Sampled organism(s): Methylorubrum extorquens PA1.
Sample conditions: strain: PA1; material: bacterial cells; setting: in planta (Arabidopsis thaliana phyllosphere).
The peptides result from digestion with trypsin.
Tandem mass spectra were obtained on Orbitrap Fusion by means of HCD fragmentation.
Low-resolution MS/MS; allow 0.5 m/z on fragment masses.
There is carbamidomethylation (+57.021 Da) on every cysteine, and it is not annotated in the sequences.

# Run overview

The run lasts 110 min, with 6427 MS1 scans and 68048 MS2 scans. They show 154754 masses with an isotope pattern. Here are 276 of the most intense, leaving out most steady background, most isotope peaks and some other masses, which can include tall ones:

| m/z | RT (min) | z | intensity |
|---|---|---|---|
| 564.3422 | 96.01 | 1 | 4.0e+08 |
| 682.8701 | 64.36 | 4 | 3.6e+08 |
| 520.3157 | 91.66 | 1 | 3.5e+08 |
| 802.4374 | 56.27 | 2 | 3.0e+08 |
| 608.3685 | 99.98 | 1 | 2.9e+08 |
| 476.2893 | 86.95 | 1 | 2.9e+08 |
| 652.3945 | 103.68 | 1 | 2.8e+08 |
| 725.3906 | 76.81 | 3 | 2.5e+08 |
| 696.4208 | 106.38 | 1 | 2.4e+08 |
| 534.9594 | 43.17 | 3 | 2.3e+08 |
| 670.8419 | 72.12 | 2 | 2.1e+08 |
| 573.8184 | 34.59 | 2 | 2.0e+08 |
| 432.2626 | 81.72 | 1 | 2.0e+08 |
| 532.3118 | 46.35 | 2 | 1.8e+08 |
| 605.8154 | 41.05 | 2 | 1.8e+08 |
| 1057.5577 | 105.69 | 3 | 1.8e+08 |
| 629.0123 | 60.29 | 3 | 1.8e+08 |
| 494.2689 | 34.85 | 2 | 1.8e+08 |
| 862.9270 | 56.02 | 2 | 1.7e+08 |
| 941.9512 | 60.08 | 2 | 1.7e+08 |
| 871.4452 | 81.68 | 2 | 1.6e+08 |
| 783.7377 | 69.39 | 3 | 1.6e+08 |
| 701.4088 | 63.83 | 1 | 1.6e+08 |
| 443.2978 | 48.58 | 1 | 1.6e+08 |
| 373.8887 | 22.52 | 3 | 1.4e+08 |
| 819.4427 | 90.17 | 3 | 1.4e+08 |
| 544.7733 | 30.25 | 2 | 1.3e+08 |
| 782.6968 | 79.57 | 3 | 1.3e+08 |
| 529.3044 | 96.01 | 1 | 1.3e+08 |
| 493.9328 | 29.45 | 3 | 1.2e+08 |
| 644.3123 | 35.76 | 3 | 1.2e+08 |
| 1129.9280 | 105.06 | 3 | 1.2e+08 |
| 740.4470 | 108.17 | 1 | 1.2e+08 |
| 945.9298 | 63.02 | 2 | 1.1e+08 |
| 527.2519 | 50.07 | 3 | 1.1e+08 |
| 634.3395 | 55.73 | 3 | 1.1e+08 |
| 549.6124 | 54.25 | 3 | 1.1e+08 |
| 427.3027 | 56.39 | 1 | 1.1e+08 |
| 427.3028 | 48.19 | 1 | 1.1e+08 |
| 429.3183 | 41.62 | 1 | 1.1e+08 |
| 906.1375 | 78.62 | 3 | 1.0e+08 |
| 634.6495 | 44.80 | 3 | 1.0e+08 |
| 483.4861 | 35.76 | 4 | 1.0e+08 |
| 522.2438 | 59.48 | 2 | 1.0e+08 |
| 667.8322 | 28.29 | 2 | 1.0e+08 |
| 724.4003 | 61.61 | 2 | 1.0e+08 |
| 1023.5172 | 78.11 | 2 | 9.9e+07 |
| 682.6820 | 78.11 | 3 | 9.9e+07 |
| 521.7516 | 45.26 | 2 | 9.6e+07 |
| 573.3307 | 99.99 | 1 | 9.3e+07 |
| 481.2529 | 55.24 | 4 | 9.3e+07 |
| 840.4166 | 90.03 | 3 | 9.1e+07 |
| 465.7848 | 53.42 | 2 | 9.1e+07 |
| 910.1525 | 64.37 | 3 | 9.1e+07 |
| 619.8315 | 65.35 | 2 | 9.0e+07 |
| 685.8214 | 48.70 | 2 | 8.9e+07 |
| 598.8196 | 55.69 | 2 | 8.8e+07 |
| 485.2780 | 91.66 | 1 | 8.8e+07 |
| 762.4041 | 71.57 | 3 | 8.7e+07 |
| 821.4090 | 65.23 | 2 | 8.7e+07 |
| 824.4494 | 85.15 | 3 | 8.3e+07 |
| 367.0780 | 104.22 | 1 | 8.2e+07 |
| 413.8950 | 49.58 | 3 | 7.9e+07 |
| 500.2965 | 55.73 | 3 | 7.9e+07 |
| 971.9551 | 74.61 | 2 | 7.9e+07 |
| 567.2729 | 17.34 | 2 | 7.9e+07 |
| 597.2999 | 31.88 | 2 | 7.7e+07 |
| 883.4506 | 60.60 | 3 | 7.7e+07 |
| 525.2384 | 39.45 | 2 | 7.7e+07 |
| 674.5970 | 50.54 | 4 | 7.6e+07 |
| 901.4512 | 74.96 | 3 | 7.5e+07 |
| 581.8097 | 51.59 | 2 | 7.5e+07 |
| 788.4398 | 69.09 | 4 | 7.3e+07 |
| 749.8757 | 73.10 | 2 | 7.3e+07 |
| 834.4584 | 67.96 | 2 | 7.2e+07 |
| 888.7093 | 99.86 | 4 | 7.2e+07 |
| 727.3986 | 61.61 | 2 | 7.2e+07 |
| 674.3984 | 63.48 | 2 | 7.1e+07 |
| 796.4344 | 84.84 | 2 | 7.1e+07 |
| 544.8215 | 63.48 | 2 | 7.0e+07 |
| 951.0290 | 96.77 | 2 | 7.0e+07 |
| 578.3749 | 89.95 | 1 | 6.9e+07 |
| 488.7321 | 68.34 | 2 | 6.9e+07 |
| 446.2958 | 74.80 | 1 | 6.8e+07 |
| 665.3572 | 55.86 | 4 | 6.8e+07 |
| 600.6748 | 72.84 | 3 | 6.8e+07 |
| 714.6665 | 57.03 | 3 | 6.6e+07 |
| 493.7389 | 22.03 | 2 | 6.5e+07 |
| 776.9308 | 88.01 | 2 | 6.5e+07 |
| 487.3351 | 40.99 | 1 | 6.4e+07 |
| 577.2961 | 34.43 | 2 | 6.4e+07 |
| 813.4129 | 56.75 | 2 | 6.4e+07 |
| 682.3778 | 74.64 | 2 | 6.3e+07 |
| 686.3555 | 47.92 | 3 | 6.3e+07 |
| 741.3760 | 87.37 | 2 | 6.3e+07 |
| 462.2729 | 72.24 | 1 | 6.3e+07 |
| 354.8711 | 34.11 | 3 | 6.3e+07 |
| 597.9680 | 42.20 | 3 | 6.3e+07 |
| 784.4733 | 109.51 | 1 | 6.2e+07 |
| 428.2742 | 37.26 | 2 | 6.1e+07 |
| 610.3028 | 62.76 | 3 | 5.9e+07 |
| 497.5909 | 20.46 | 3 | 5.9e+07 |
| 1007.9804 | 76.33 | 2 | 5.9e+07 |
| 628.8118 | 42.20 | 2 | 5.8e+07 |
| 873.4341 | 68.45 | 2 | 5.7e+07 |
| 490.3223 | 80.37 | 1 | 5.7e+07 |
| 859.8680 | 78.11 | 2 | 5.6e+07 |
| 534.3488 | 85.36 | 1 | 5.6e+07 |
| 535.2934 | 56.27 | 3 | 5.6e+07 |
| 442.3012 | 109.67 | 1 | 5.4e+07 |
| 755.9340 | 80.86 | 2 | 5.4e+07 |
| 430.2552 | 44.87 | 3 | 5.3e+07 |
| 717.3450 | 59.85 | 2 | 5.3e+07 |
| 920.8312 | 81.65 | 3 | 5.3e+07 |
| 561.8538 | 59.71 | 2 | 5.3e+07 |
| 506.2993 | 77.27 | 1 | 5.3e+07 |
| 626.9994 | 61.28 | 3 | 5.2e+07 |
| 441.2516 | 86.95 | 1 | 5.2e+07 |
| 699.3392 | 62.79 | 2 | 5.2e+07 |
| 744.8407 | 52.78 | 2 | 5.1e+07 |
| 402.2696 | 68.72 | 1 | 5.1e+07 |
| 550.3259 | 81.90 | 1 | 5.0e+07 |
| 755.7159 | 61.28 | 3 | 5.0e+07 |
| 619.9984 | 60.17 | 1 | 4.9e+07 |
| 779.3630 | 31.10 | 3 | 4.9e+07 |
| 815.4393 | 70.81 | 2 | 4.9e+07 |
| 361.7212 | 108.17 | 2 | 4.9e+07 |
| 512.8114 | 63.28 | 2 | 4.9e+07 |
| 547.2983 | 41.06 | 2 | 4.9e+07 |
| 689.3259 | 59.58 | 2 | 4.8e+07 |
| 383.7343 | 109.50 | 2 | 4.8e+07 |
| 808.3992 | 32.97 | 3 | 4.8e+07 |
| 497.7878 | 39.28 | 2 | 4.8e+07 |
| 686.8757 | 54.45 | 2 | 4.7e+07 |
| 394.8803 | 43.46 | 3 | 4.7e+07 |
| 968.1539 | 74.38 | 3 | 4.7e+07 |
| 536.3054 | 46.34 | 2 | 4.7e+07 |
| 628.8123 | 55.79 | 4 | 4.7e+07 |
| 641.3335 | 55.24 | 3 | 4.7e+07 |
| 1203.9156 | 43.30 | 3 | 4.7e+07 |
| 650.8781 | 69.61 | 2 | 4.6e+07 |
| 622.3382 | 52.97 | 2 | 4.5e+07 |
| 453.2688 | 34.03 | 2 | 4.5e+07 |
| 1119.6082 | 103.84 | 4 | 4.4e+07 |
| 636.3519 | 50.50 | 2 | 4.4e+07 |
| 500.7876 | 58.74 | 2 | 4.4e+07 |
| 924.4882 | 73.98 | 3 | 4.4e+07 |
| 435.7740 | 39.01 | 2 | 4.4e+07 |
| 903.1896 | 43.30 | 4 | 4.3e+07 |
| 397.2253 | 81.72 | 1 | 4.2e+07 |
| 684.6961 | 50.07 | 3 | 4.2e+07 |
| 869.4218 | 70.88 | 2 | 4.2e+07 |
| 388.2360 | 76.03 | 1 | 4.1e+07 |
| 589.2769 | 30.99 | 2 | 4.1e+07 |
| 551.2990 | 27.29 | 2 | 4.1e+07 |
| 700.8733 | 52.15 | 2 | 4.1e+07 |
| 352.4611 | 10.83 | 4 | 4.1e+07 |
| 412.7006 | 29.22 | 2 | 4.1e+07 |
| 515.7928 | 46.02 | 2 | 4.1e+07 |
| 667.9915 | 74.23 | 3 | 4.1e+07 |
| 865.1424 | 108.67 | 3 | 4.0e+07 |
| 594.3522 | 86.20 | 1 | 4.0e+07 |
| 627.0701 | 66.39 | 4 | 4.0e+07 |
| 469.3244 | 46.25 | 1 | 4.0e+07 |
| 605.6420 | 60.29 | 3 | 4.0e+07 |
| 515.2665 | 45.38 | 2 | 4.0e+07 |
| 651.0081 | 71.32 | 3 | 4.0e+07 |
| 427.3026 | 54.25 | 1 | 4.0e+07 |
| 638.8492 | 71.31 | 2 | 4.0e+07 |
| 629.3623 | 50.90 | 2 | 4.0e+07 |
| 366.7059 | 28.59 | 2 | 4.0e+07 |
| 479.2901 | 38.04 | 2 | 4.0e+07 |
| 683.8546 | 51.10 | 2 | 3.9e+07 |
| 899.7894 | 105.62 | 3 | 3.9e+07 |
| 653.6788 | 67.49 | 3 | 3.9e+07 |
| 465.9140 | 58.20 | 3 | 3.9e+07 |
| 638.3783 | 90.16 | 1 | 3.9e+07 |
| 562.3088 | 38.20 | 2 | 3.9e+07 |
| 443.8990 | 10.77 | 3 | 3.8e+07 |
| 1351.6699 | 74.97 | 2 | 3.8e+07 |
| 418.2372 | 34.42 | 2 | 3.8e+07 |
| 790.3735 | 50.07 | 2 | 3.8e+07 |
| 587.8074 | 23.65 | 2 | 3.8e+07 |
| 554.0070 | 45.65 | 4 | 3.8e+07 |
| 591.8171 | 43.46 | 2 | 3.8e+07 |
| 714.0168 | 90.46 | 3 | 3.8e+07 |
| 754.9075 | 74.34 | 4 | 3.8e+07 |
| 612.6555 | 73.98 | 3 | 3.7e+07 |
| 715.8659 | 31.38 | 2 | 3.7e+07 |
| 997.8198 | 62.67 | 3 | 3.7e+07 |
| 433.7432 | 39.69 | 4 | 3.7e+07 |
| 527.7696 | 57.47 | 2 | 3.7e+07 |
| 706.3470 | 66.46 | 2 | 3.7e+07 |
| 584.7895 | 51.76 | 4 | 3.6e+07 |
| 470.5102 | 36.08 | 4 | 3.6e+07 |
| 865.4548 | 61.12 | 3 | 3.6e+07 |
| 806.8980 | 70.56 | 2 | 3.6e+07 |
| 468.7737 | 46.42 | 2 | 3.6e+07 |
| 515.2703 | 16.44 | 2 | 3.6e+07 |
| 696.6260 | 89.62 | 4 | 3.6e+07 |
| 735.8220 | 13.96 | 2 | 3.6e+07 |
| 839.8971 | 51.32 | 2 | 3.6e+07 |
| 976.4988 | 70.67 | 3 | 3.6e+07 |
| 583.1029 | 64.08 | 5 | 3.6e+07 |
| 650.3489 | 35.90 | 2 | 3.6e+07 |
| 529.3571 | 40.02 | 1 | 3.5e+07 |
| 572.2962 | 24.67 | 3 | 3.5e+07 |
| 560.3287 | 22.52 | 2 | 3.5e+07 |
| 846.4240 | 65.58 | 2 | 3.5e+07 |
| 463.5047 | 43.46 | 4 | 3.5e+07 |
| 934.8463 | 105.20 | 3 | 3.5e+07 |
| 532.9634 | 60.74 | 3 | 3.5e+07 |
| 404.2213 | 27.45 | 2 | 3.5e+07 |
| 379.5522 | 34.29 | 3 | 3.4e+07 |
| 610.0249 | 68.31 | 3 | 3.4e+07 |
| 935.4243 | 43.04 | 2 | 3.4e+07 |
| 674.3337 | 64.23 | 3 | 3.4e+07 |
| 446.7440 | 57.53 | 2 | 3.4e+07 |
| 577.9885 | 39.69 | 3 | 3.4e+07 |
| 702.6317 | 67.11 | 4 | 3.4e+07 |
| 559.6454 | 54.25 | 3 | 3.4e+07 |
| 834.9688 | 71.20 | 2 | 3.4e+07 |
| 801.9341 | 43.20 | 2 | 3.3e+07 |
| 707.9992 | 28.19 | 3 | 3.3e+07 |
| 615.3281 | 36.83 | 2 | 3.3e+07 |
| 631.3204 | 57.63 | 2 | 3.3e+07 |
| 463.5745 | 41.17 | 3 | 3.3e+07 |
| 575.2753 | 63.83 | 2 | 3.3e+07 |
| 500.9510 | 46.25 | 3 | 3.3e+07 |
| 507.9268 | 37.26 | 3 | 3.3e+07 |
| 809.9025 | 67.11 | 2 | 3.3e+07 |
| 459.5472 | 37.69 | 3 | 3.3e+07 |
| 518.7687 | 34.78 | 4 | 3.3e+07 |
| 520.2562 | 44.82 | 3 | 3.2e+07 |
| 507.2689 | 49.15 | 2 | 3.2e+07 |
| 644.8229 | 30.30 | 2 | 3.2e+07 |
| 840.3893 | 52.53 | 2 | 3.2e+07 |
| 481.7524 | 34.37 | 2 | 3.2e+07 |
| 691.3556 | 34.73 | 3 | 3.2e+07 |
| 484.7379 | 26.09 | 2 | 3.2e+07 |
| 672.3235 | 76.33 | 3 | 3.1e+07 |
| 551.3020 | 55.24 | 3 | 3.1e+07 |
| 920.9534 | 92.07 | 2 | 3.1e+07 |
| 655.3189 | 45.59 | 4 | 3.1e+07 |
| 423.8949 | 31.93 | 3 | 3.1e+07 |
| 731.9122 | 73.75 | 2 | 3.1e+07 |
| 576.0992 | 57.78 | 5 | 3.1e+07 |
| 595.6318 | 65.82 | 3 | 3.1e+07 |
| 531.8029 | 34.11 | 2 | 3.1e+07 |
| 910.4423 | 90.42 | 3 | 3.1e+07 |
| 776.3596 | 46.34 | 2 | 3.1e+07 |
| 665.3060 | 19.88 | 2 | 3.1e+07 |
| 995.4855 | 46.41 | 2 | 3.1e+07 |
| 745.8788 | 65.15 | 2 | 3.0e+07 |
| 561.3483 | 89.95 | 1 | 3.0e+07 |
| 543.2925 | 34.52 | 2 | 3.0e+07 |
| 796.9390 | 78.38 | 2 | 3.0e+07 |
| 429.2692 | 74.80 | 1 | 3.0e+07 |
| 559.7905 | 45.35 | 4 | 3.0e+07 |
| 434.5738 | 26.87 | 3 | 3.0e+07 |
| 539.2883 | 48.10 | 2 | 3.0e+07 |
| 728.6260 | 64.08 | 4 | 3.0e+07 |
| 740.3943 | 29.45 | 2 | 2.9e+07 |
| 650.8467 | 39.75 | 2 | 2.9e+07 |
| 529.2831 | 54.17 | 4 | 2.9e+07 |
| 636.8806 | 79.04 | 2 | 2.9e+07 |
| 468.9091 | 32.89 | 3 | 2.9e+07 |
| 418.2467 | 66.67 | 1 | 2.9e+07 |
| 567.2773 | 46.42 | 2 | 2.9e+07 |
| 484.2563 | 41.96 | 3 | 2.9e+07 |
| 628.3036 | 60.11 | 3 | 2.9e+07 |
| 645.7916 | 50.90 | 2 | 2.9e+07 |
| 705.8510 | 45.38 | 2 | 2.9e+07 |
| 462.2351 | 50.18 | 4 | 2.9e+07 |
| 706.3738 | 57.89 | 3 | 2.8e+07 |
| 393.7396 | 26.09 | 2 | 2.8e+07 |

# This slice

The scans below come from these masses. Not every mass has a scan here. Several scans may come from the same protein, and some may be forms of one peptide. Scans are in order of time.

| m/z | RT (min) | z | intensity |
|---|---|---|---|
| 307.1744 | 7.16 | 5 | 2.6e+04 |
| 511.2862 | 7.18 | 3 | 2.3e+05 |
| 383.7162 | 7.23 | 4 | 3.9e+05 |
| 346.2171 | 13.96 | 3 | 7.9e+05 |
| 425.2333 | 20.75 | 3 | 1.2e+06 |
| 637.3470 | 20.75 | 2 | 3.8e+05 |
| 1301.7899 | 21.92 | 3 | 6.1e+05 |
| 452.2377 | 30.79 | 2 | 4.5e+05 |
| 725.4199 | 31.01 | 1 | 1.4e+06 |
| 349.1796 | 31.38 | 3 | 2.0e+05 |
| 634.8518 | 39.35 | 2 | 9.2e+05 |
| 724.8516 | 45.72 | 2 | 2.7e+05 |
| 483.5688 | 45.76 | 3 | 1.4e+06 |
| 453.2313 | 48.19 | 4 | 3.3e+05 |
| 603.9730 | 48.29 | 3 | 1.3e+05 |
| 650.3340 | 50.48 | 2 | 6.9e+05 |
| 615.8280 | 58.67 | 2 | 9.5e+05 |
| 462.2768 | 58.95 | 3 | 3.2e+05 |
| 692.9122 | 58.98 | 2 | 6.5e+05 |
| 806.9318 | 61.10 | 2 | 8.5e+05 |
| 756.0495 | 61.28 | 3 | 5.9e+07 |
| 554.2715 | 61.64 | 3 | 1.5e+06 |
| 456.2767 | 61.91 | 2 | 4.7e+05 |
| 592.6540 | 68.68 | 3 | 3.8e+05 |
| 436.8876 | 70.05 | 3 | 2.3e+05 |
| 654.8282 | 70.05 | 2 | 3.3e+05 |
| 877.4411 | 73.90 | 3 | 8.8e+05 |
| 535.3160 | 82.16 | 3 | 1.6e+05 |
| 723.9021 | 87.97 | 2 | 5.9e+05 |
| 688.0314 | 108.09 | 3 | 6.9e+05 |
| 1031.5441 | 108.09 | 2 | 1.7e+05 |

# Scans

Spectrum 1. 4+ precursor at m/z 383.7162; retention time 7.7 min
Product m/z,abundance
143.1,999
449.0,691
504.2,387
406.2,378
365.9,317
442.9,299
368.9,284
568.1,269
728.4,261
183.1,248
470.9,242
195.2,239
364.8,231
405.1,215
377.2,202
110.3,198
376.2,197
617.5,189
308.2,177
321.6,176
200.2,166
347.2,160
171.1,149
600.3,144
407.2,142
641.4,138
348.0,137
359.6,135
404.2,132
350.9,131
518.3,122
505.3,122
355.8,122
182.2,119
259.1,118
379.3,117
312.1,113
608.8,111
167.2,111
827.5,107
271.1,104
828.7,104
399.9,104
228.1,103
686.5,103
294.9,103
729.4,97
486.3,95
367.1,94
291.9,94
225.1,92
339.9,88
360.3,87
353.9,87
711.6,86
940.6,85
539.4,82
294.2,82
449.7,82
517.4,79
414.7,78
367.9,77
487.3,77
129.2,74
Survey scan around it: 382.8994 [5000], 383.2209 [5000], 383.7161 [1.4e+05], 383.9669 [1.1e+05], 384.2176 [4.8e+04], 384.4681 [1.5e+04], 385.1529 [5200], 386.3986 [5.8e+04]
Interpretation: AVQVGHLVSHSNRK, probability 99%
Source protein: Large ribosomal subunit protein bL28 (rpmB, A9W6T5, Methylorubrum extorquens)
Fragment ions: 504.2: y4+, 641.4: y5+, 728.4: y6+, 827.5: y7+, 414.7: y7++, 940.6: y8+, 470.9: y8++, 539.4: y9++, 568.1: y10++, 617.5: y11++, 171.1: b2+, 129.2: y1-H2O+, 486.3: y4-H2O+, 143.1: a2+, 110.3: Imm-H, 505.3: y4+ isotope, 729.4: y6+ isotope

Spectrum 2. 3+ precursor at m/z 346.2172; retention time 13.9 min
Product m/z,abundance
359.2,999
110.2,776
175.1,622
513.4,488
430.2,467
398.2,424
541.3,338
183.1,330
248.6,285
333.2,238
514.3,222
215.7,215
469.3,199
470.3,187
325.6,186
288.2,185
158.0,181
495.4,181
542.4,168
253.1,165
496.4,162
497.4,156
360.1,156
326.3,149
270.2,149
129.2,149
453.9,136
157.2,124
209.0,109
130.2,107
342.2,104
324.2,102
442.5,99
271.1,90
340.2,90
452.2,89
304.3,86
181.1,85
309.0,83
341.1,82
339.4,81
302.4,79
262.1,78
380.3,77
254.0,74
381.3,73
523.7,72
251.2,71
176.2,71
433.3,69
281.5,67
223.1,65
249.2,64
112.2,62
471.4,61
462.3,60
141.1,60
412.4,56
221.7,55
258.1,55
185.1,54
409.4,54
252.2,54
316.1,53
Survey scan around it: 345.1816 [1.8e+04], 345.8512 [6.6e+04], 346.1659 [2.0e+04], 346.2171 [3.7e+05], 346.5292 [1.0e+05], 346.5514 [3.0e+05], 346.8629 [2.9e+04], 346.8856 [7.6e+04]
Interpretation: LRVTAHALR, probability 99%
Source protein: Large ribosomal subunit protein bL28 (rpmB, A9W6T5, Methylorubrum extorquens)
Fragment ions: 175.1: y1+, 288.2: y2+, 359.2: y3+, 248.6: y4++, 462.3: y8++, 270.2: b2+, 185.1: b3++, 541.3: b5+, 158.0: y1-NH3+, 452.2: b4-H2O+, 110.2: Imm-H, 360.1: y3+ isotope

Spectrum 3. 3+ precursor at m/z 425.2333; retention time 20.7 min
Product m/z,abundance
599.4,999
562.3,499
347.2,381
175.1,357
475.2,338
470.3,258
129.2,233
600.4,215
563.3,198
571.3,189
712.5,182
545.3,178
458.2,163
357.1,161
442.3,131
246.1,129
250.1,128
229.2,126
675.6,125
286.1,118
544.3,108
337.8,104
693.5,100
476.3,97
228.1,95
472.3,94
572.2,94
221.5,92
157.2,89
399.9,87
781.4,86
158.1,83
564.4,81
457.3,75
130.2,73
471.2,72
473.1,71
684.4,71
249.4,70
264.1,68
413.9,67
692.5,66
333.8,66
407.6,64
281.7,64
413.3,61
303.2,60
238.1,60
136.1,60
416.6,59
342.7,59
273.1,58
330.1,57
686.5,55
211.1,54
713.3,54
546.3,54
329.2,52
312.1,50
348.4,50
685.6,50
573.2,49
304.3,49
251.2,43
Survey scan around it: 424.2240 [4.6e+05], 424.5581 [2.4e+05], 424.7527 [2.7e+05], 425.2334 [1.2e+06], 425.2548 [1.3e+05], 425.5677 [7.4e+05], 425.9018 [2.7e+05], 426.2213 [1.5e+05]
Interpretation: AREIELSQTAR, probability 99%
Source protein: Large ribosomal subunit protein bL28 (rpmB, A9W6T5, Methylorubrum extorquens)
Fragment ions: 175.1: y1+, 246.1: y2+, 347.2: y3+, 475.2: y4+, 238.1: y4++, 562.3: y5+, 281.7: y5++, 228.1: b2+, 357.1: b3+, 470.3: b4+, 599.4: b5+, 712.5: b6+, 157.2: y1-H2O+, 457.3: y4-H2O+, 458.2: y4-NH3+, 544.3: y5-H2O+, 211.1: b2-NH3+, 781.4: b7-H2O+, 471.2: b4+ isotope, 476.3: y4+ isotope, 563.3: y5+ isotope, 600.4: b5+ isotope, 713.3: b6+ isotope

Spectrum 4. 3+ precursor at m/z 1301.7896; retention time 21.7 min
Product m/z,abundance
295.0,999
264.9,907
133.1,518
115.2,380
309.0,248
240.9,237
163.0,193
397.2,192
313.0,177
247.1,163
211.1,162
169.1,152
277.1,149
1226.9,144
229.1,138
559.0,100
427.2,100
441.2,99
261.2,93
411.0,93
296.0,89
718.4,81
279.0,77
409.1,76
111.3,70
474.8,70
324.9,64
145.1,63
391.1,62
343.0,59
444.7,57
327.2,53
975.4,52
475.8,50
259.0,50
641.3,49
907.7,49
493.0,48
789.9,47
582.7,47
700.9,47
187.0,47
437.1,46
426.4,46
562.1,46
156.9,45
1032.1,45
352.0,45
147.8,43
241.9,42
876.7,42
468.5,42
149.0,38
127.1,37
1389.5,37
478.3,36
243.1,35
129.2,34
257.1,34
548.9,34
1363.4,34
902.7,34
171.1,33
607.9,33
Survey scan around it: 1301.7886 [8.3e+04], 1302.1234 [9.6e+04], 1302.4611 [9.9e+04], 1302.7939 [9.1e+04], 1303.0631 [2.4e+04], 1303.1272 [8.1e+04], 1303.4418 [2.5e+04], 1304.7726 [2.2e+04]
Interpretation: unidentified

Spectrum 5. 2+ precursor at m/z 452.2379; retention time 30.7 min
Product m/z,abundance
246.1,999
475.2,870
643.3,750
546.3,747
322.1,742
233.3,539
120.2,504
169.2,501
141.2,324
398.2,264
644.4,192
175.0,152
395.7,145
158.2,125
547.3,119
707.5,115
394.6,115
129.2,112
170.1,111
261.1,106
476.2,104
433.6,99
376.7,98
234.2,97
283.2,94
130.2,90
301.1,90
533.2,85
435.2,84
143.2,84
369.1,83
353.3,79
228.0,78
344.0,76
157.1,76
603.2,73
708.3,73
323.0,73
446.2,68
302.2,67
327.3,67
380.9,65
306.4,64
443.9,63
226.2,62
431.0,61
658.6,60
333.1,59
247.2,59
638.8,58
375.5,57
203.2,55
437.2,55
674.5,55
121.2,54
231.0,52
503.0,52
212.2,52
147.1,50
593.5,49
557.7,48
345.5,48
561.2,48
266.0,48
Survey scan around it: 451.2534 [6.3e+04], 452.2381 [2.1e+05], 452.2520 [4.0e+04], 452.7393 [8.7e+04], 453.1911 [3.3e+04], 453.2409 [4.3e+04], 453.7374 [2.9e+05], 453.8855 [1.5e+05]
Interpretation: LFPAGGDAR, probability 99%
Source protein: Putative glutathione S-transferase (TK0001_2255, A0A2N9ANB3, Methylorubrum extorquens)
Fragment ions: 175.0: y1+, 246.1: y2+, 475.2: y5+, 546.3: y6+, 643.3: y7+, 322.1: y7++, 395.7: y8++, 261.1: b2+, 157.1: y1-H2O+, 158.2: y1-NH3+, 233.3: a2+, 120.2: Imm-F, 476.2: y5+ isotope, 547.3: y6+ isotope, 644.4: y7+ isotope

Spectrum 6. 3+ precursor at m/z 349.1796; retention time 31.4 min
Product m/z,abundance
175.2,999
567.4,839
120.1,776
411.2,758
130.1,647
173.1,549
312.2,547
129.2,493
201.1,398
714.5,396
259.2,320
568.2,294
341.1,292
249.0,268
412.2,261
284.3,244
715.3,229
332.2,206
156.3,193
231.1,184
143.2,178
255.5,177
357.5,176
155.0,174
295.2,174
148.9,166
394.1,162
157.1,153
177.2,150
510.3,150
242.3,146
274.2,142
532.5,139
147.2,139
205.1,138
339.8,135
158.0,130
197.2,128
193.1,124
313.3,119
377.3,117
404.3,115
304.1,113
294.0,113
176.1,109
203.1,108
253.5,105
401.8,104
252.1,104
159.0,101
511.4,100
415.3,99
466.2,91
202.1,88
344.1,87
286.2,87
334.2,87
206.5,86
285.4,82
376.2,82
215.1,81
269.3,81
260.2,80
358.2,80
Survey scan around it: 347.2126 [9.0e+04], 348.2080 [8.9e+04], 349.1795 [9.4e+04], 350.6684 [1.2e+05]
Interpretation: MAEFGVVHR, probability 99%
Source protein: Threonine--tRNA ligase (thrS, A0A2N9AS65, Methylorubrum extorquens)
Fragment ions: 175.2: y1+, 312.2: y2+, 411.2: y3+, 510.3: y4+, 567.4: y5+, 284.3: y5++, 714.5: y6+, 358.2: y6++, 203.1: b2+, 332.2: b3+, 120.1: Imm-F, 412.2: y3+ isotope, 568.2: y5+ isotope, 715.3: y6+ isotope

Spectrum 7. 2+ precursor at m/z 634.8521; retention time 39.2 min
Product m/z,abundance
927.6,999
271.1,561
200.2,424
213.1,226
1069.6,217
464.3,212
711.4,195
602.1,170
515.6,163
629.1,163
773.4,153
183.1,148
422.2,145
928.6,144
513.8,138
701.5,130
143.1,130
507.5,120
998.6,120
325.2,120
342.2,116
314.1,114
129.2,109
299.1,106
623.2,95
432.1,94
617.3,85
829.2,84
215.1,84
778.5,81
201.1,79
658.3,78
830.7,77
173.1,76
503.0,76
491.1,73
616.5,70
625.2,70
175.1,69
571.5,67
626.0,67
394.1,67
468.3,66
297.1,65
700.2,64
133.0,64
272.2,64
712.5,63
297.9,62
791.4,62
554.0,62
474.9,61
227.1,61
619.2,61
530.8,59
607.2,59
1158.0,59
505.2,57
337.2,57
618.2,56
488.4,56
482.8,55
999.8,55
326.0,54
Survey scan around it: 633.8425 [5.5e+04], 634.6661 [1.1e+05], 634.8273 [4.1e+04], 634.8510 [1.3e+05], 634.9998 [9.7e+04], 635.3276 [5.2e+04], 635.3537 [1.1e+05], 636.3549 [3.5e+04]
Interpretation: AQAAPEVAVTGVR, probability 99%
Source protein: 2'-5' RNA ligase family protein (KEC54_17915, A0AAX3WA73, Methylorubrum extorquens)
Fragment ions: 175.1: y1+, 701.5: y7+, 927.6: y9+, 464.3: y9++, 998.6: y10+, 1069.6: y11+, 200.2: b2+, 271.1: b3+, 342.2: b4+, 183.1: b2-NH3+, 325.2: b4-NH3+, 422.2: b5-NH3+, 928.6: y9+ isotope, 999.8: y10+ isotope

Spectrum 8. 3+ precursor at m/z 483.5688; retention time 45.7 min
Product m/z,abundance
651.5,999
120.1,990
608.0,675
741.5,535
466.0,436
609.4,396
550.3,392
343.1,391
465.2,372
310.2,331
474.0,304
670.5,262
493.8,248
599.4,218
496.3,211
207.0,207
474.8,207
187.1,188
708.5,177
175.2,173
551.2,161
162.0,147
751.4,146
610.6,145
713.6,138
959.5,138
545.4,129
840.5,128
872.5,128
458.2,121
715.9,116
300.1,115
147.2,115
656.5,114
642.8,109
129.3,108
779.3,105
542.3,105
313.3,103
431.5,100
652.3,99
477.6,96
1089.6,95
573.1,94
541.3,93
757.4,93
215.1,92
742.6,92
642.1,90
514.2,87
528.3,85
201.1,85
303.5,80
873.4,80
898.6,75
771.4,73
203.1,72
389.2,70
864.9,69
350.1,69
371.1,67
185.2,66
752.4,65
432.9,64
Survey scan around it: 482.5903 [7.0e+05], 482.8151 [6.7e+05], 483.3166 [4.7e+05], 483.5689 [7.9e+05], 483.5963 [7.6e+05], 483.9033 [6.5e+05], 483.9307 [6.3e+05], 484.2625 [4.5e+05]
Interpretation: FSDIAWRDDAPR, probability 99%
Source protein: Putative glutathione S-transferase (TK0001_2255, A0A2N9ANB3, Methylorubrum extorquens)
Fragment ions: 175.2: y1+, 343.1: y3+, 573.1: y5+, 493.8: y8++, 550.3: y9++, 608.0: y10++, 651.5: y11++, 350.1: b3+, 496.3: b8++, 207.0: a2+, 458.2: y4+ or y7++, 477.6: precursor-H2O+++, 120.1: Imm-F

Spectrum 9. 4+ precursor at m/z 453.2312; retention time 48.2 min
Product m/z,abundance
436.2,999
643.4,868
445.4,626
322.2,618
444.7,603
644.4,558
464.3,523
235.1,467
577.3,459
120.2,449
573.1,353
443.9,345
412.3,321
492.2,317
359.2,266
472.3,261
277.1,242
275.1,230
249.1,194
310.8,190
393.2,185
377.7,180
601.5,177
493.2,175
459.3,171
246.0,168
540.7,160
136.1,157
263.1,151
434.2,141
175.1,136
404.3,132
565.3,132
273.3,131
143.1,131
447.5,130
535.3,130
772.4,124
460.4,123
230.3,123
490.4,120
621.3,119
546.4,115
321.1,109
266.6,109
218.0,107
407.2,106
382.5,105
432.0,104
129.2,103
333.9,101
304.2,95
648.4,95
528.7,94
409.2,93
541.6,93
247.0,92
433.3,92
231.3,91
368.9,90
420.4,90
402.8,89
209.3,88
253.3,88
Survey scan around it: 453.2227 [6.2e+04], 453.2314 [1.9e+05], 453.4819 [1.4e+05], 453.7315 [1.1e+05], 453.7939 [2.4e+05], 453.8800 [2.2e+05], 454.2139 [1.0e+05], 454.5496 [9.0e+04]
Interpretation: ALHAALAQDFEPSHFR, probability 99%
Source protein: 2'-5' RNA ligase family protein (KEC54_17915, A0AAX3WA73, Methylorubrum extorquens)
Fragment ions: 175.1: y1+, 459.3: y3+, 546.4: y4+, 643.4: y5+, 772.4: y6+, 412.3: y10+++, 393.2: b4+, 464.3: b5+, 577.3: b6+, 648.4: b7+, 322.2: y2+ or b3+, 120.2: Imm-F

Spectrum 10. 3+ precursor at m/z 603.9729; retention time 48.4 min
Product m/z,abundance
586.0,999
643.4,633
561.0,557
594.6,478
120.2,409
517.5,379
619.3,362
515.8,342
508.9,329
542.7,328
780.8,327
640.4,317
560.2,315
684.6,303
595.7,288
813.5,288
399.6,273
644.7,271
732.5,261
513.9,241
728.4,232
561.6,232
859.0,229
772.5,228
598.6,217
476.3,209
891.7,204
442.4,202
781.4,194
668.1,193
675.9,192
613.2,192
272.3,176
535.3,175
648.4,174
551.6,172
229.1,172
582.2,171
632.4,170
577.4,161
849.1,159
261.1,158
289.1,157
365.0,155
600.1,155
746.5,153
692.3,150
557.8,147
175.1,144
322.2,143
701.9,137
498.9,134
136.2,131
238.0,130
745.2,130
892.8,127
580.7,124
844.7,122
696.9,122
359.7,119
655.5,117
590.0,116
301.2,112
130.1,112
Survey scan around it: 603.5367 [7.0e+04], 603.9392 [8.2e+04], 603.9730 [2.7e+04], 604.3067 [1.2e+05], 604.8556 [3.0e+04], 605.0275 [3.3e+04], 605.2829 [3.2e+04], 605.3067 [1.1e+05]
The same neutral mass as scan 9, in a different charge state and at about the same time. The peaks in common include scan 9's b6+, b7+, y1+, y5+ and y6+.
Interpretation: ALHAALAQDFEPSHFR, probability 99%
Source protein: 2'-5' RNA ligase family protein (KEC54_17915, A0AAX3WA73, Methylorubrum extorquens)
Fragment ions: 175.1: y1+, 643.4: y5+, 772.5: y6+, 517.5: y8++, 582.2: y9++, 813.5: y14++, 542.7: y14+++, 577.4: b6+, 648.4: b7+, 322.2: y2+ or b3+, 745.2: y13++ or b14++, 120.2: Imm-F

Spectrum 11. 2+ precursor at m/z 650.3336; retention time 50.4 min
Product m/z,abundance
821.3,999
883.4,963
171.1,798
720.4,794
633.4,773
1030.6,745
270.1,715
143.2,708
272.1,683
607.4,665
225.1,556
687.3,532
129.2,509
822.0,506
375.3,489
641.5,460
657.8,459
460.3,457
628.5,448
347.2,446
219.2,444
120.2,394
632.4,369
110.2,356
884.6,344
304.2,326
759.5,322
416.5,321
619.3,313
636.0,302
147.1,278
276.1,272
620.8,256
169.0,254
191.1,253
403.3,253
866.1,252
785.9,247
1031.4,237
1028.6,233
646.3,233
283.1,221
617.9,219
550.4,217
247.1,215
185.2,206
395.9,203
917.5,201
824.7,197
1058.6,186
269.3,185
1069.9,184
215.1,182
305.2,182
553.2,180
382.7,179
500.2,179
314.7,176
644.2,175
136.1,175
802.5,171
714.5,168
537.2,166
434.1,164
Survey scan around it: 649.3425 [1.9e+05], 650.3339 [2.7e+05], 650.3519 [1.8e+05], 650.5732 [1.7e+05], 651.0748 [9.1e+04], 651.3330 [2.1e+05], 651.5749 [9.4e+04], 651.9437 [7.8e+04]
Interpretation: GLVFYTNAESAK, probability 99%
Source protein: Pyridoxine/pyridoxamine 5'-phosphate oxidase (pdxH, A0AAX3WD49, Methylorubrum extorquens)
Fragment ions: 147.1: y1+, 305.2: y3+, 434.1: y4+, 619.3: y6+, 720.4: y7+, 883.4: y8+, 1030.6: y9+, 171.1: b2+, 270.1: b3+, 143.2: a2+, 641.5: precursor-H2O++, 120.2: Imm-F, 136.1: Imm-Y, 884.6: y8+ isotope

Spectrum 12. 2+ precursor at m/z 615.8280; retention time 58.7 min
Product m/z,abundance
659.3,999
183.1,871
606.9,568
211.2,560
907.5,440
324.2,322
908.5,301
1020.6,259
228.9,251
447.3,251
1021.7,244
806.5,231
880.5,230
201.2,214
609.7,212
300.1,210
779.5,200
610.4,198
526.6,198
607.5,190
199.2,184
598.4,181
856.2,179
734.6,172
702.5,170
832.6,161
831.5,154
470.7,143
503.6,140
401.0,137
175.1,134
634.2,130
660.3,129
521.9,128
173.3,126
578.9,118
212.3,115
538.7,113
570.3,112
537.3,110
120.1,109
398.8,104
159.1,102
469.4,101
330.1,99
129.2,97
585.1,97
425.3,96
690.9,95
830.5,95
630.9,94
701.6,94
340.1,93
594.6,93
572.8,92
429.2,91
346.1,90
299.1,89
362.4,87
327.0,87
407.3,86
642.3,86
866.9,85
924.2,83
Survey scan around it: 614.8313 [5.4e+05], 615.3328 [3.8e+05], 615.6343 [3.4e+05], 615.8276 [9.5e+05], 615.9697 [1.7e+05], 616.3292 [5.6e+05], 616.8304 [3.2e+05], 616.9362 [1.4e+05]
Interpretation: PILTFPDGNTR, probability 99%
Source protein: Threonine--tRNA ligase (thrS, A0A2N9AS65, Methylorubrum extorquens)
Fragment ions: 175.1: y1+, 447.3: y4+, 659.3: y6+, 806.5: y7+, 907.5: y8+, 1020.6: y9+, 211.2: b2+, 324.2: b3+, 425.3: b4+, 642.3: y6-NH3+, 407.3: b4-H2O+, 183.1: a2+, 606.9: precursor-H2O++, 120.1: Imm-F, 660.3: y6+ isotope, 908.5: y8+ isotope

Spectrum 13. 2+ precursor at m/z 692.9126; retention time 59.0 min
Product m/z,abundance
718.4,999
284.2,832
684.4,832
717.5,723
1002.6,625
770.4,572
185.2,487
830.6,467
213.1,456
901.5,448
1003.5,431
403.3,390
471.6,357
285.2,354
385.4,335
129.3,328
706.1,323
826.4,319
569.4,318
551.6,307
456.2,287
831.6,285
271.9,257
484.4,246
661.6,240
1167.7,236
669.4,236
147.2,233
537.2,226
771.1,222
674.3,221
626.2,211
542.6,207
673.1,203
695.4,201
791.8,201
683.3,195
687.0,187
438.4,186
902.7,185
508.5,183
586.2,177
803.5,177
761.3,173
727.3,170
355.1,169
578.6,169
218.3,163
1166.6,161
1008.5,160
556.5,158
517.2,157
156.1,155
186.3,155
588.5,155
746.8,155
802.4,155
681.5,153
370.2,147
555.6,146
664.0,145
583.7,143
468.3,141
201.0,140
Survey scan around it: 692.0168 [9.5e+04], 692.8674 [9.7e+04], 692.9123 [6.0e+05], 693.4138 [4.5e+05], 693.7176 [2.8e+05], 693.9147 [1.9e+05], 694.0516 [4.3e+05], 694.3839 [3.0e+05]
Interpretation: VLAVTALGASVGQAK, probability 99%
Source protein: Phosphoribosylamine--glycine ligase (purD, A0AAX3WDQ7, Methylorubrum extorquens)
Fragment ions: 147.2: y1+, 218.3: y2+, 403.3: y4+, 717.5: y8+, 830.6: y9+, 901.5: y10+, 1002.6: y11+, 551.6: y12++, 213.1: b2+, 284.2: b3+, 484.4: b5+, 1167.7: b13+, 385.4: y4-H2O+, 185.2: a2+, 831.6: y9+ isotope, 902.7: y10+ isotope, 1003.5: y11+ isotope

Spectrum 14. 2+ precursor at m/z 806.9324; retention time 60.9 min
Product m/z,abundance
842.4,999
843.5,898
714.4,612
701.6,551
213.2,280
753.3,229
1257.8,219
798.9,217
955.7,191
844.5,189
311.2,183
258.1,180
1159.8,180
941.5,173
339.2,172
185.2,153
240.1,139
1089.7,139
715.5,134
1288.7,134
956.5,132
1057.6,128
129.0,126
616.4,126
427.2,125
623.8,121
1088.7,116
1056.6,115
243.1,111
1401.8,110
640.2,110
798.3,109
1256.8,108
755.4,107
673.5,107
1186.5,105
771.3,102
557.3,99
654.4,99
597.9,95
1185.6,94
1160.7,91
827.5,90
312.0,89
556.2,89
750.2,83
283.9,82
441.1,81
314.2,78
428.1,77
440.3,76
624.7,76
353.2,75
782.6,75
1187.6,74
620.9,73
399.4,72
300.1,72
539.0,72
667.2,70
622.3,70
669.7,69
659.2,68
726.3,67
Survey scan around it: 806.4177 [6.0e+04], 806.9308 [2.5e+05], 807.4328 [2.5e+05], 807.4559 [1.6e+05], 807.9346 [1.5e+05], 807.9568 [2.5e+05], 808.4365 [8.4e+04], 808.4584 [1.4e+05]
Interpretation: GVTVAETLPEAEAAVR, probability 90%
Source protein: Phosphoribosylamine--glycine ligase (purD, A0AAX3WDQ7, Methylorubrum extorquens)
Fragment ions: 616.4: y6+, 842.4: y8+, 955.7: y9+, 1056.6: y10+, 1185.6: y11+, 1256.8: y12+, 258.1: b3+, 557.3: b6+, 771.3: b8+, 399.4: y4-NH3+, 669.7: y13-H2O++, 240.1: b3-H2O+, 339.2: b4-H2O+, 640.2: b7-H2O+, 753.3: b8-H2O+, 129.0: a2+, 956.5: y9+ isotope

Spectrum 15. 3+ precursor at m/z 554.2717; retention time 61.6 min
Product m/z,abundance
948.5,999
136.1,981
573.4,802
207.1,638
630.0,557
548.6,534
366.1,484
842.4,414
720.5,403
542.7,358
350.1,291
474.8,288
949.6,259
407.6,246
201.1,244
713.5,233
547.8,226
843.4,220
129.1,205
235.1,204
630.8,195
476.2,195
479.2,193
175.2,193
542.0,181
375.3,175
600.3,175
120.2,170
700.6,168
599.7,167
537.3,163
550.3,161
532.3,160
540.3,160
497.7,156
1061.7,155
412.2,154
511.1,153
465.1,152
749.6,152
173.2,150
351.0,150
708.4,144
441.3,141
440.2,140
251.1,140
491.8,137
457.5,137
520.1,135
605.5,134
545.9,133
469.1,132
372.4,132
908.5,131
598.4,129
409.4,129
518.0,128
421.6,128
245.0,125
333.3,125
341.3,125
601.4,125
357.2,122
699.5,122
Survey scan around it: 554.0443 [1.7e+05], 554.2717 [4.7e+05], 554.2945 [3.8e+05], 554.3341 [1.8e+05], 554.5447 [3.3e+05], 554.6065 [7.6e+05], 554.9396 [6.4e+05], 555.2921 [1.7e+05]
Interpretation: YADIHLPMDETLSR, probability 99%
Source protein: Imidazoleglycerol-phosphate dehydratase (hisB, A9W5T6, Methylorubrum extorquens)
Fragment ions: 175.2: y1+, 375.3: y3+, 476.2: y4+, 605.5: y5+, 720.5: y6+, 948.5: y8+, 474.8: y8++, 1061.7: y9+, 599.7: y10++, 749.6: y13++, 235.1: b2+, 350.1: b3+, 600.3: b5+, 713.5: b6+, 700.6: b12++, 207.1: a2+, 357.2: b6++ or y3-H2O+, 548.6: precursor-H2O+++, 136.1: Imm-Y, 949.6: y8+ isotope

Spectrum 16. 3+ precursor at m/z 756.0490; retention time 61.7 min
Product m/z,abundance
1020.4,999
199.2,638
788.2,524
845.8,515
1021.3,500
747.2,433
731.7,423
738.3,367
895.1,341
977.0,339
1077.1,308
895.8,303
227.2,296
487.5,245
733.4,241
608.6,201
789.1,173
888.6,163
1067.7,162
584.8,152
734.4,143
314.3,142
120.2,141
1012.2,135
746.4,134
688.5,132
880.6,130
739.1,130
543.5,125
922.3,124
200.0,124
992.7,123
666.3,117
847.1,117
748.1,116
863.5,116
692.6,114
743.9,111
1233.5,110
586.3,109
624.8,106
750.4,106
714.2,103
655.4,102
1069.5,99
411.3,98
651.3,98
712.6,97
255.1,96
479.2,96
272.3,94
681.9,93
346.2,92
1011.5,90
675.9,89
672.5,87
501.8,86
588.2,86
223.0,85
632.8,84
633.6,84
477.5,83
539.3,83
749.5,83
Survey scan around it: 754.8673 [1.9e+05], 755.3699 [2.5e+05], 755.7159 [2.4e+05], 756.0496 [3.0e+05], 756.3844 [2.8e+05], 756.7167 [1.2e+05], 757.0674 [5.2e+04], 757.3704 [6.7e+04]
Interpretation: ILSYVDIGRQEGAECLTGGAR as its M+1 isotope, probability 90%
Source protein: Aldehyde dehydrogenase (aldA, A0A1S1P1Q5, Methylorubrum extorquens)
Fragment ions: 863.5: y8+, 624.8: y12++, 731.7: y14++, 788.2: y15++, 845.8: y16++, 895.1: y17++, 1020.4: y19++, 227.2: b2+, 314.3: b3+, 666.3: b12++, 199.2: a2+

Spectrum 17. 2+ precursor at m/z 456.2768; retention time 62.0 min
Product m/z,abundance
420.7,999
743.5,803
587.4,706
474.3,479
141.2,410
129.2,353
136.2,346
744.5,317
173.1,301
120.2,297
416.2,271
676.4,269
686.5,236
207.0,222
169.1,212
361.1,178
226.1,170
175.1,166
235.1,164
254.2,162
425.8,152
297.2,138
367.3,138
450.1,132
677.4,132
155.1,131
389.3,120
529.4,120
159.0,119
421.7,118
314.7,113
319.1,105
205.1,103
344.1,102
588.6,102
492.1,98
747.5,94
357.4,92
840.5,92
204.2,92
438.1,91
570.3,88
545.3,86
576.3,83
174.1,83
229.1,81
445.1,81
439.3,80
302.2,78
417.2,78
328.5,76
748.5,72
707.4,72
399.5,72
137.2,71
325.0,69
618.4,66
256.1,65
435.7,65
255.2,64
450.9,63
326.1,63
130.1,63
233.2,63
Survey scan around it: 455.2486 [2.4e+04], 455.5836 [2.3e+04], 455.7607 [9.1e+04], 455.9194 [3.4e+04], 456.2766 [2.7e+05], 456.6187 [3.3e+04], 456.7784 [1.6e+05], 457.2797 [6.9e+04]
Interpretation: APGVLLWR, probability 99%
Source protein: 2'-5' RNA ligase family protein (KEC54_17915, A0AAX3WA73, Methylorubrum extorquens)
Fragment ions: 175.1: y1+, 361.1: y2+, 474.3: y3+, 587.4: y4+, 686.5: y5+, 743.5: y6+, 840.5: y7+, 420.7: y7++, 169.1: b2+, 226.1: b3+, 141.2: a2+, 297.2: a4+, 159.0: Imm-W, 588.6: y4+ isotope, 744.5: y6+ isotope

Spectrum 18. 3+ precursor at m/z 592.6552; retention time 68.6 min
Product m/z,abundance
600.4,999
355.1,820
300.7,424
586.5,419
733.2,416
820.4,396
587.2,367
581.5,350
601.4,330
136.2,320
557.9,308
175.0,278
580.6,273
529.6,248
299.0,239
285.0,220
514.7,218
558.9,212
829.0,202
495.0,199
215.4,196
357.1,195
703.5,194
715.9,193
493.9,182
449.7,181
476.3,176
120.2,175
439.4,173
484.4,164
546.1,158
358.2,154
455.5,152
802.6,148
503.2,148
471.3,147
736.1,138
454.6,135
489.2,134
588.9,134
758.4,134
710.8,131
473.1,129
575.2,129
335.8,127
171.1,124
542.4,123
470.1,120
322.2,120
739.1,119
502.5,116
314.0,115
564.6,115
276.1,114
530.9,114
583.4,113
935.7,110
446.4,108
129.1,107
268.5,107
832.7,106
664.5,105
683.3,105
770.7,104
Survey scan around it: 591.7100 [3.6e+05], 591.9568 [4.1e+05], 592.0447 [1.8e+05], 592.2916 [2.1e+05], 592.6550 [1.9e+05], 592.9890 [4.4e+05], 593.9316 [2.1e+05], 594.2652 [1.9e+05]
Interpretation: AALTVVMAAQGYPGAVTR, probability 90%
Source protein: Phosphoribosylamine--glycine ligase (purD, A0AAX3WDQ7, Methylorubrum extorquens)
Fragment ions: 175.0: y1+, 276.1: y2+, 446.4: y4+, 503.2: y5+, 600.4: y6+, 300.7: y6++, 820.4: y8+, 546.1: y11++, 357.1: b4+, 588.9: b12++, 136.2: Imm-Y, 601.4: y6+ isotope

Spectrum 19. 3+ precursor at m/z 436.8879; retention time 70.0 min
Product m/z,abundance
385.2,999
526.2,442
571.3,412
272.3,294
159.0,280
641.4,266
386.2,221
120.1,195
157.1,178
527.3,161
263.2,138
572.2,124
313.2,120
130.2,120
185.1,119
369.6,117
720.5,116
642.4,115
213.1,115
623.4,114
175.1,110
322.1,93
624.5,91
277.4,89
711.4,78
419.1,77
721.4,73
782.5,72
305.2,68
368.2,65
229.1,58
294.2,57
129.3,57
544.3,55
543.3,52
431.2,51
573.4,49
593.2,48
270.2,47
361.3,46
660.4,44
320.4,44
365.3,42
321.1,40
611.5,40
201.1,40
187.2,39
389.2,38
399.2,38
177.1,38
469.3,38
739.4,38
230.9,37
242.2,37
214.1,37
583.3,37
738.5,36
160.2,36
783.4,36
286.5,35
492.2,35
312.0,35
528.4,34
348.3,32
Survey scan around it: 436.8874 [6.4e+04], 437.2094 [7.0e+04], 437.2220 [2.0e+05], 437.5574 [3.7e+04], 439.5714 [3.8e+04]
Interpretation: RIDWPDGFFR, probability 99%
Source protein: Phosphoribosylamine--glycine ligase (purD, A0AAX3WDQ7, Methylorubrum extorquens)
Fragment ions: 175.1: y1+, 322.1: y2+, 469.3: y3+, 526.2: y4+, 641.4: y5+, 321.1: y5++, 369.6: y6++, 270.2: b2+, 385.2: b3+, 571.3: b4+, 157.1: y1-H2O+, 242.2: a2+, 120.1: Imm-F, 159.0: Imm-W, 386.2: b3+ isotope, 527.3: y4+ isotope, 572.2: b4+ isotope, 642.4: y5+ isotope

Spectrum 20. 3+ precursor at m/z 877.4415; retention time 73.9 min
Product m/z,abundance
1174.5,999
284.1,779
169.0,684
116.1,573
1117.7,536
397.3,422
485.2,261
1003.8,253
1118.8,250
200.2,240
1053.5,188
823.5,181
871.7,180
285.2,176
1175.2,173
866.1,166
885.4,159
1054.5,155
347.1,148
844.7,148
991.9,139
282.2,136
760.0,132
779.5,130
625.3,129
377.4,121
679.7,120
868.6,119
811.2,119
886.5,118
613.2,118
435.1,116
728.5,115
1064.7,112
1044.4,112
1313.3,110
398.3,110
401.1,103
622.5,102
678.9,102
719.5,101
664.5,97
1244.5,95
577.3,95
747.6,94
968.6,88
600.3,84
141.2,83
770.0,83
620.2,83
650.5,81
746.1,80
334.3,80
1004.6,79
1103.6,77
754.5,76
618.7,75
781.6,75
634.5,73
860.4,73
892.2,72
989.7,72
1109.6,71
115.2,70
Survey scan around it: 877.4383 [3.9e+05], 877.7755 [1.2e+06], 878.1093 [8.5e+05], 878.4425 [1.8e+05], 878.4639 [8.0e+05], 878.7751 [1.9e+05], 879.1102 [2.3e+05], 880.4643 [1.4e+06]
Interpretation: RADAAAESLPSTDAVLDGQHVELPAP, probability 90%
Source protein: Threonine--tRNA ligase (thrS, A0A2N9AS65, Methylorubrum extorquens)
Fragment ions: 116.1: y1+, 284.1: y3+, 397.3: y4+, 625.3: y6+, 781.6: y15++, 485.2: b5+, 885.4: b9+, 678.9: b14++, 728.5: b15++, 1003.8: b20++, 1117.7: b22++, 1174.5: b23++, 169.0: y2-H2O+, 664.5: y13-H2O++, 1064.7: y21-H2O++, 634.5: b13-H2O++, 719.5: b15-H2O++, 200.2: a2+, 871.7: precursor-H2O+++, 398.3: y4+ isotope

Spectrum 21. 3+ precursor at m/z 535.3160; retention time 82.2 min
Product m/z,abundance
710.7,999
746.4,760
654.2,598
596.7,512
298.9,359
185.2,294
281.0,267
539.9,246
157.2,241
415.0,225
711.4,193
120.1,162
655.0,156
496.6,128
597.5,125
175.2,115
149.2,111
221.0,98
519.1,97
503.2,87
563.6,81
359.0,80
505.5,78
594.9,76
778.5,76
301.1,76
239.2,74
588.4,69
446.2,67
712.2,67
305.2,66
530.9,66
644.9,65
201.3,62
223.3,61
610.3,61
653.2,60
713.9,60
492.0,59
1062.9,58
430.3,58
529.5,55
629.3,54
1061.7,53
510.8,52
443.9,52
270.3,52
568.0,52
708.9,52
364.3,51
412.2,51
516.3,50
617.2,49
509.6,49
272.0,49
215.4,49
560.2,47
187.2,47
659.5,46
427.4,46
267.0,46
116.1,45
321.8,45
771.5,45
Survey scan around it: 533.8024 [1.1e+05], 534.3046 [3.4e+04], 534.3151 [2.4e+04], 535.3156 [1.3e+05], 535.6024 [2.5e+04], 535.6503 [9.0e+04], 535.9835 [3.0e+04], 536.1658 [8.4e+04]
Interpretation: IAIDISGRPFLVFR, probability 99%
Source protein: Imidazoleglycerol-phosphate dehydratase (hisB, A9W5T6, Methylorubrum extorquens)
Fragment ions: 175.2: y1+, 778.5: y6+, 496.6: y8++, 539.9: y9++, 596.7: y10++, 654.2: y11++, 710.7: y12++, 746.4: y13++, 185.2: b2+, 305.2: y2-NH3+, 270.3: a3+, 157.2: a2+ or y1-H2O+, 120.1: Imm-F

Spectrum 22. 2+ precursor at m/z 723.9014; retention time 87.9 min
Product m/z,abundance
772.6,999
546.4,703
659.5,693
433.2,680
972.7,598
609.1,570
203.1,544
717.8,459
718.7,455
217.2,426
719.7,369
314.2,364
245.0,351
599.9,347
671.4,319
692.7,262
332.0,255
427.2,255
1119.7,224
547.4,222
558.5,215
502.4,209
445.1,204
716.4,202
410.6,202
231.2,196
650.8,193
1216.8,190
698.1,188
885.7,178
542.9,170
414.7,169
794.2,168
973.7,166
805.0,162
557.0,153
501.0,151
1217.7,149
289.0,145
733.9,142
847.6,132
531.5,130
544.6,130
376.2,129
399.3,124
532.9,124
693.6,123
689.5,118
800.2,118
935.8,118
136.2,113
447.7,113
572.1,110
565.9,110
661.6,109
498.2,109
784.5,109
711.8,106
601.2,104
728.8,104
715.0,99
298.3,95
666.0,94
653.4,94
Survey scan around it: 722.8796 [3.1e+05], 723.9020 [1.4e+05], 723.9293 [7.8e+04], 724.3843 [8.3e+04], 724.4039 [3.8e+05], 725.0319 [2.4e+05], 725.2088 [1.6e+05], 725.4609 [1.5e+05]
Interpretation: TEPFSILLIGSGGR, probability 99%
Source protein: Phosphoribosylamine--glycine ligase (purD, A0AAX3WDQ7, Methylorubrum extorquens)
Fragment ions: 376.2: y4+, 433.2: y5+, 546.4: y6+, 659.5: y7+, 772.6: y8+, 885.7: y9+, 972.7: y10+, 1119.7: y11+, 1216.8: y12+, 609.1: y12++, 231.2: b2+, 203.1: a2+, 715.0: precursor-H2O++, 547.4: y6+ isotope, 973.7: y10+ isotope, 1217.7: y12+ isotope

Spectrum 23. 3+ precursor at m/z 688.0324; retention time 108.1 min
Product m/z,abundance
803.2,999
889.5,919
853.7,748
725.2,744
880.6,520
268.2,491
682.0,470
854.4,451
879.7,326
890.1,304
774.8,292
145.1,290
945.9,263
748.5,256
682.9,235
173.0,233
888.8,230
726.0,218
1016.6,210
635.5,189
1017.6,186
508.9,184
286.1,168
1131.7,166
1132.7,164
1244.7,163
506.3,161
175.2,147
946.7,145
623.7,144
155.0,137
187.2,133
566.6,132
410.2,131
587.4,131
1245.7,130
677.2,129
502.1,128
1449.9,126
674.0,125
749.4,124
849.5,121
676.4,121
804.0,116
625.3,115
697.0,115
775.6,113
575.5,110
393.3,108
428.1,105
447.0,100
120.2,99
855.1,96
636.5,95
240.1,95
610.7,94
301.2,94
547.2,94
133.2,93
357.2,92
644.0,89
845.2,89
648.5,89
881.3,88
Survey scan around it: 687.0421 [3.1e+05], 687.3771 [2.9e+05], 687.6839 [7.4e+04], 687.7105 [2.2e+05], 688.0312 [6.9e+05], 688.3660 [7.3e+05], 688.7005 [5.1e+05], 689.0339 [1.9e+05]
Interpretation: ATIATGVGFLDHMLELFAR, probability 99%
Source protein: Imidazoleglycerol-phosphate dehydratase (hisB, A9W5T6, Methylorubrum extorquens)
Fragment ions: 175.2: y1+, 393.3: y3+, 506.3: y4+, 635.5: y5+, 748.5: y6+, 879.7: y7+, 1016.6: y8+, 508.9: y8++, 1131.7: y9+, 566.6: y9++, 1244.7: y10+, 725.2: y12++, 774.8: y13++, 803.2: y14++, 853.7: y15++, 945.9: y17++, 173.0: b2+, 286.1: b3+, 357.2: b4+, 268.2: b3-H2O+, 145.1: a2+, 682.0: precursor-H2O+++, 120.2: Imm-F, 636.5: y5+ isotope, 749.4: y6+ isotope, 1245.7: y10+ isotope

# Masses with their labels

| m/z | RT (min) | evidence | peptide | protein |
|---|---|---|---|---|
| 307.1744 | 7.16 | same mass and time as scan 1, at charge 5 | AVQVGHLVSHSNRK | rpmB |
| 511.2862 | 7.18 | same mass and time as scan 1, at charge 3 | AVQVGHLVSHSNRK | rpmB |
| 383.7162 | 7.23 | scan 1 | AVQVGHLVSHSNRK | rpmB |
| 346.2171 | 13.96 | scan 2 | LRVTAHALR | rpmB |
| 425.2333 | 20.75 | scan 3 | AREIELSQTAR | rpmB |
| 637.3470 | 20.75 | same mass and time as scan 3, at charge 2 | AREIELSQTAR | rpmB |
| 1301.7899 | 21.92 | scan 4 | not assigned | - |
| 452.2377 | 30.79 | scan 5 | LFPAGGDAR | Putative glutathione S-transferase (A0A2N9ANB3) |
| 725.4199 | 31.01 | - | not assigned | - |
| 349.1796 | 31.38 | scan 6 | MAEFGVVHR | thrS |
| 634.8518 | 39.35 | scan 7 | AQAAPEVAVTGVR | 2'-5' RNA ligase family protein (A0AAX3WA73) |
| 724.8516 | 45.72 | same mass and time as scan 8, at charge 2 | FSDIAWRDDAPR | Putative glutathione S-transferase (A0A2N9ANB3) |
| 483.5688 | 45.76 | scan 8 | FSDIAWRDDAPR | Putative glutathione S-transferase (A0A2N9ANB3) |
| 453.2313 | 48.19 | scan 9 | ALHAALAQDFEPSHFR | 2'-5' RNA ligase family protein (A0AAX3WA73) |
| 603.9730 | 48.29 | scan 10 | ALHAALAQDFEPSHFR | 2'-5' RNA ligase family protein (A0AAX3WA73) |
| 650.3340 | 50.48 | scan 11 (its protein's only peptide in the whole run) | GLVFYTNAESAK | pdxH (rests on one peptide) |
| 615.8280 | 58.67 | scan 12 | PILTFPDGNTR | thrS |
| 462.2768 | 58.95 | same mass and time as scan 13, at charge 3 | VLAVTALGASVGQAK | purD |
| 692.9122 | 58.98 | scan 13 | VLAVTALGASVGQAK | purD |
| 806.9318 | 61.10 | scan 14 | GVTVAETLPEAEAAVR | purD |
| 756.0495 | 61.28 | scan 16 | ILSYVDIGRQEGAECLTGGAR as its M+1 isotope | aldA |
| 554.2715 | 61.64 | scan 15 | YADIHLPMDETLSR | hisB |
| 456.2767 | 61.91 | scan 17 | APGVLLWR | 2'-5' RNA ligase family protein (A0AAX3WA73) |
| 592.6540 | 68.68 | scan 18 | AALTVVMAAQGYPGAVTR | purD |
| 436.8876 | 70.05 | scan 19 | RIDWPDGFFR | purD |
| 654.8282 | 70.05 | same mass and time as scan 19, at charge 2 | RIDWPDGFFR | purD |
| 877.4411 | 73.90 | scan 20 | RADAAAESLPSTDAVLDGQHVELPAP | thrS |
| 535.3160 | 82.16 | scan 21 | IAIDISGRPFLVFR | hisB |
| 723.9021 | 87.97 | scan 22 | TEPFSILLIGSGGR | purD |
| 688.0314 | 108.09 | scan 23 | ATIATGVGFLDHMLELFAR | hisB |
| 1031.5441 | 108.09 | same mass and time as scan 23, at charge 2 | ATIATGVGFLDHMLELFAR | hisB |

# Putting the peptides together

- Scans 1, 2 and 3: 3 peptides of Large ribosomal subunit protein bL28 (rpmB, A9W6T5, Methylorubrum extorquens). These scans cover residues 11-24, 49-57 and 72-82 of its 101 residues.
- Scans 5 and 8: 2 peptides of Putative glutathione S-transferase (TK0001_2255, A0A2N9ANB3, Methylorubrum extorquens). These scans cover residues 82-90 and 170-181 of its 203 residues.
- Scans 6, 12 and 20: 3 peptides of Threonine--tRNA ligase (thrS, A0A2N9AS65, Methylorubrum extorquens). These scans cover residues 2-12, 360-368 and 650-675 of its 675 residues.
- Scans 7, 9, 10 and 17: 3 peptides of 2'-5' RNA ligase family protein (KEC54_17915, A0AAX3WA73, Methylorubrum extorquens). These scans cover residues 64-76 and 131-154 of its 172 residues.
- Scans 13, 14, 18, 19 and 22: 5 peptides of Phosphoribosylamine--glycine ligase (purD, A0AAX3WDQ7, Methylorubrum extorquens). These scans cover residues 2-15, 157-172, 329-346, 386-400 and 409-418 of its 435 residues.
- Scans 15, 21 and 23: 3 peptides of Imidazoleglycerol-phosphate dehydratase (hisB, A9W5T6, Methylorubrum extorquens). These scans cover residues 27-45 and 91-118 of its 195 residues.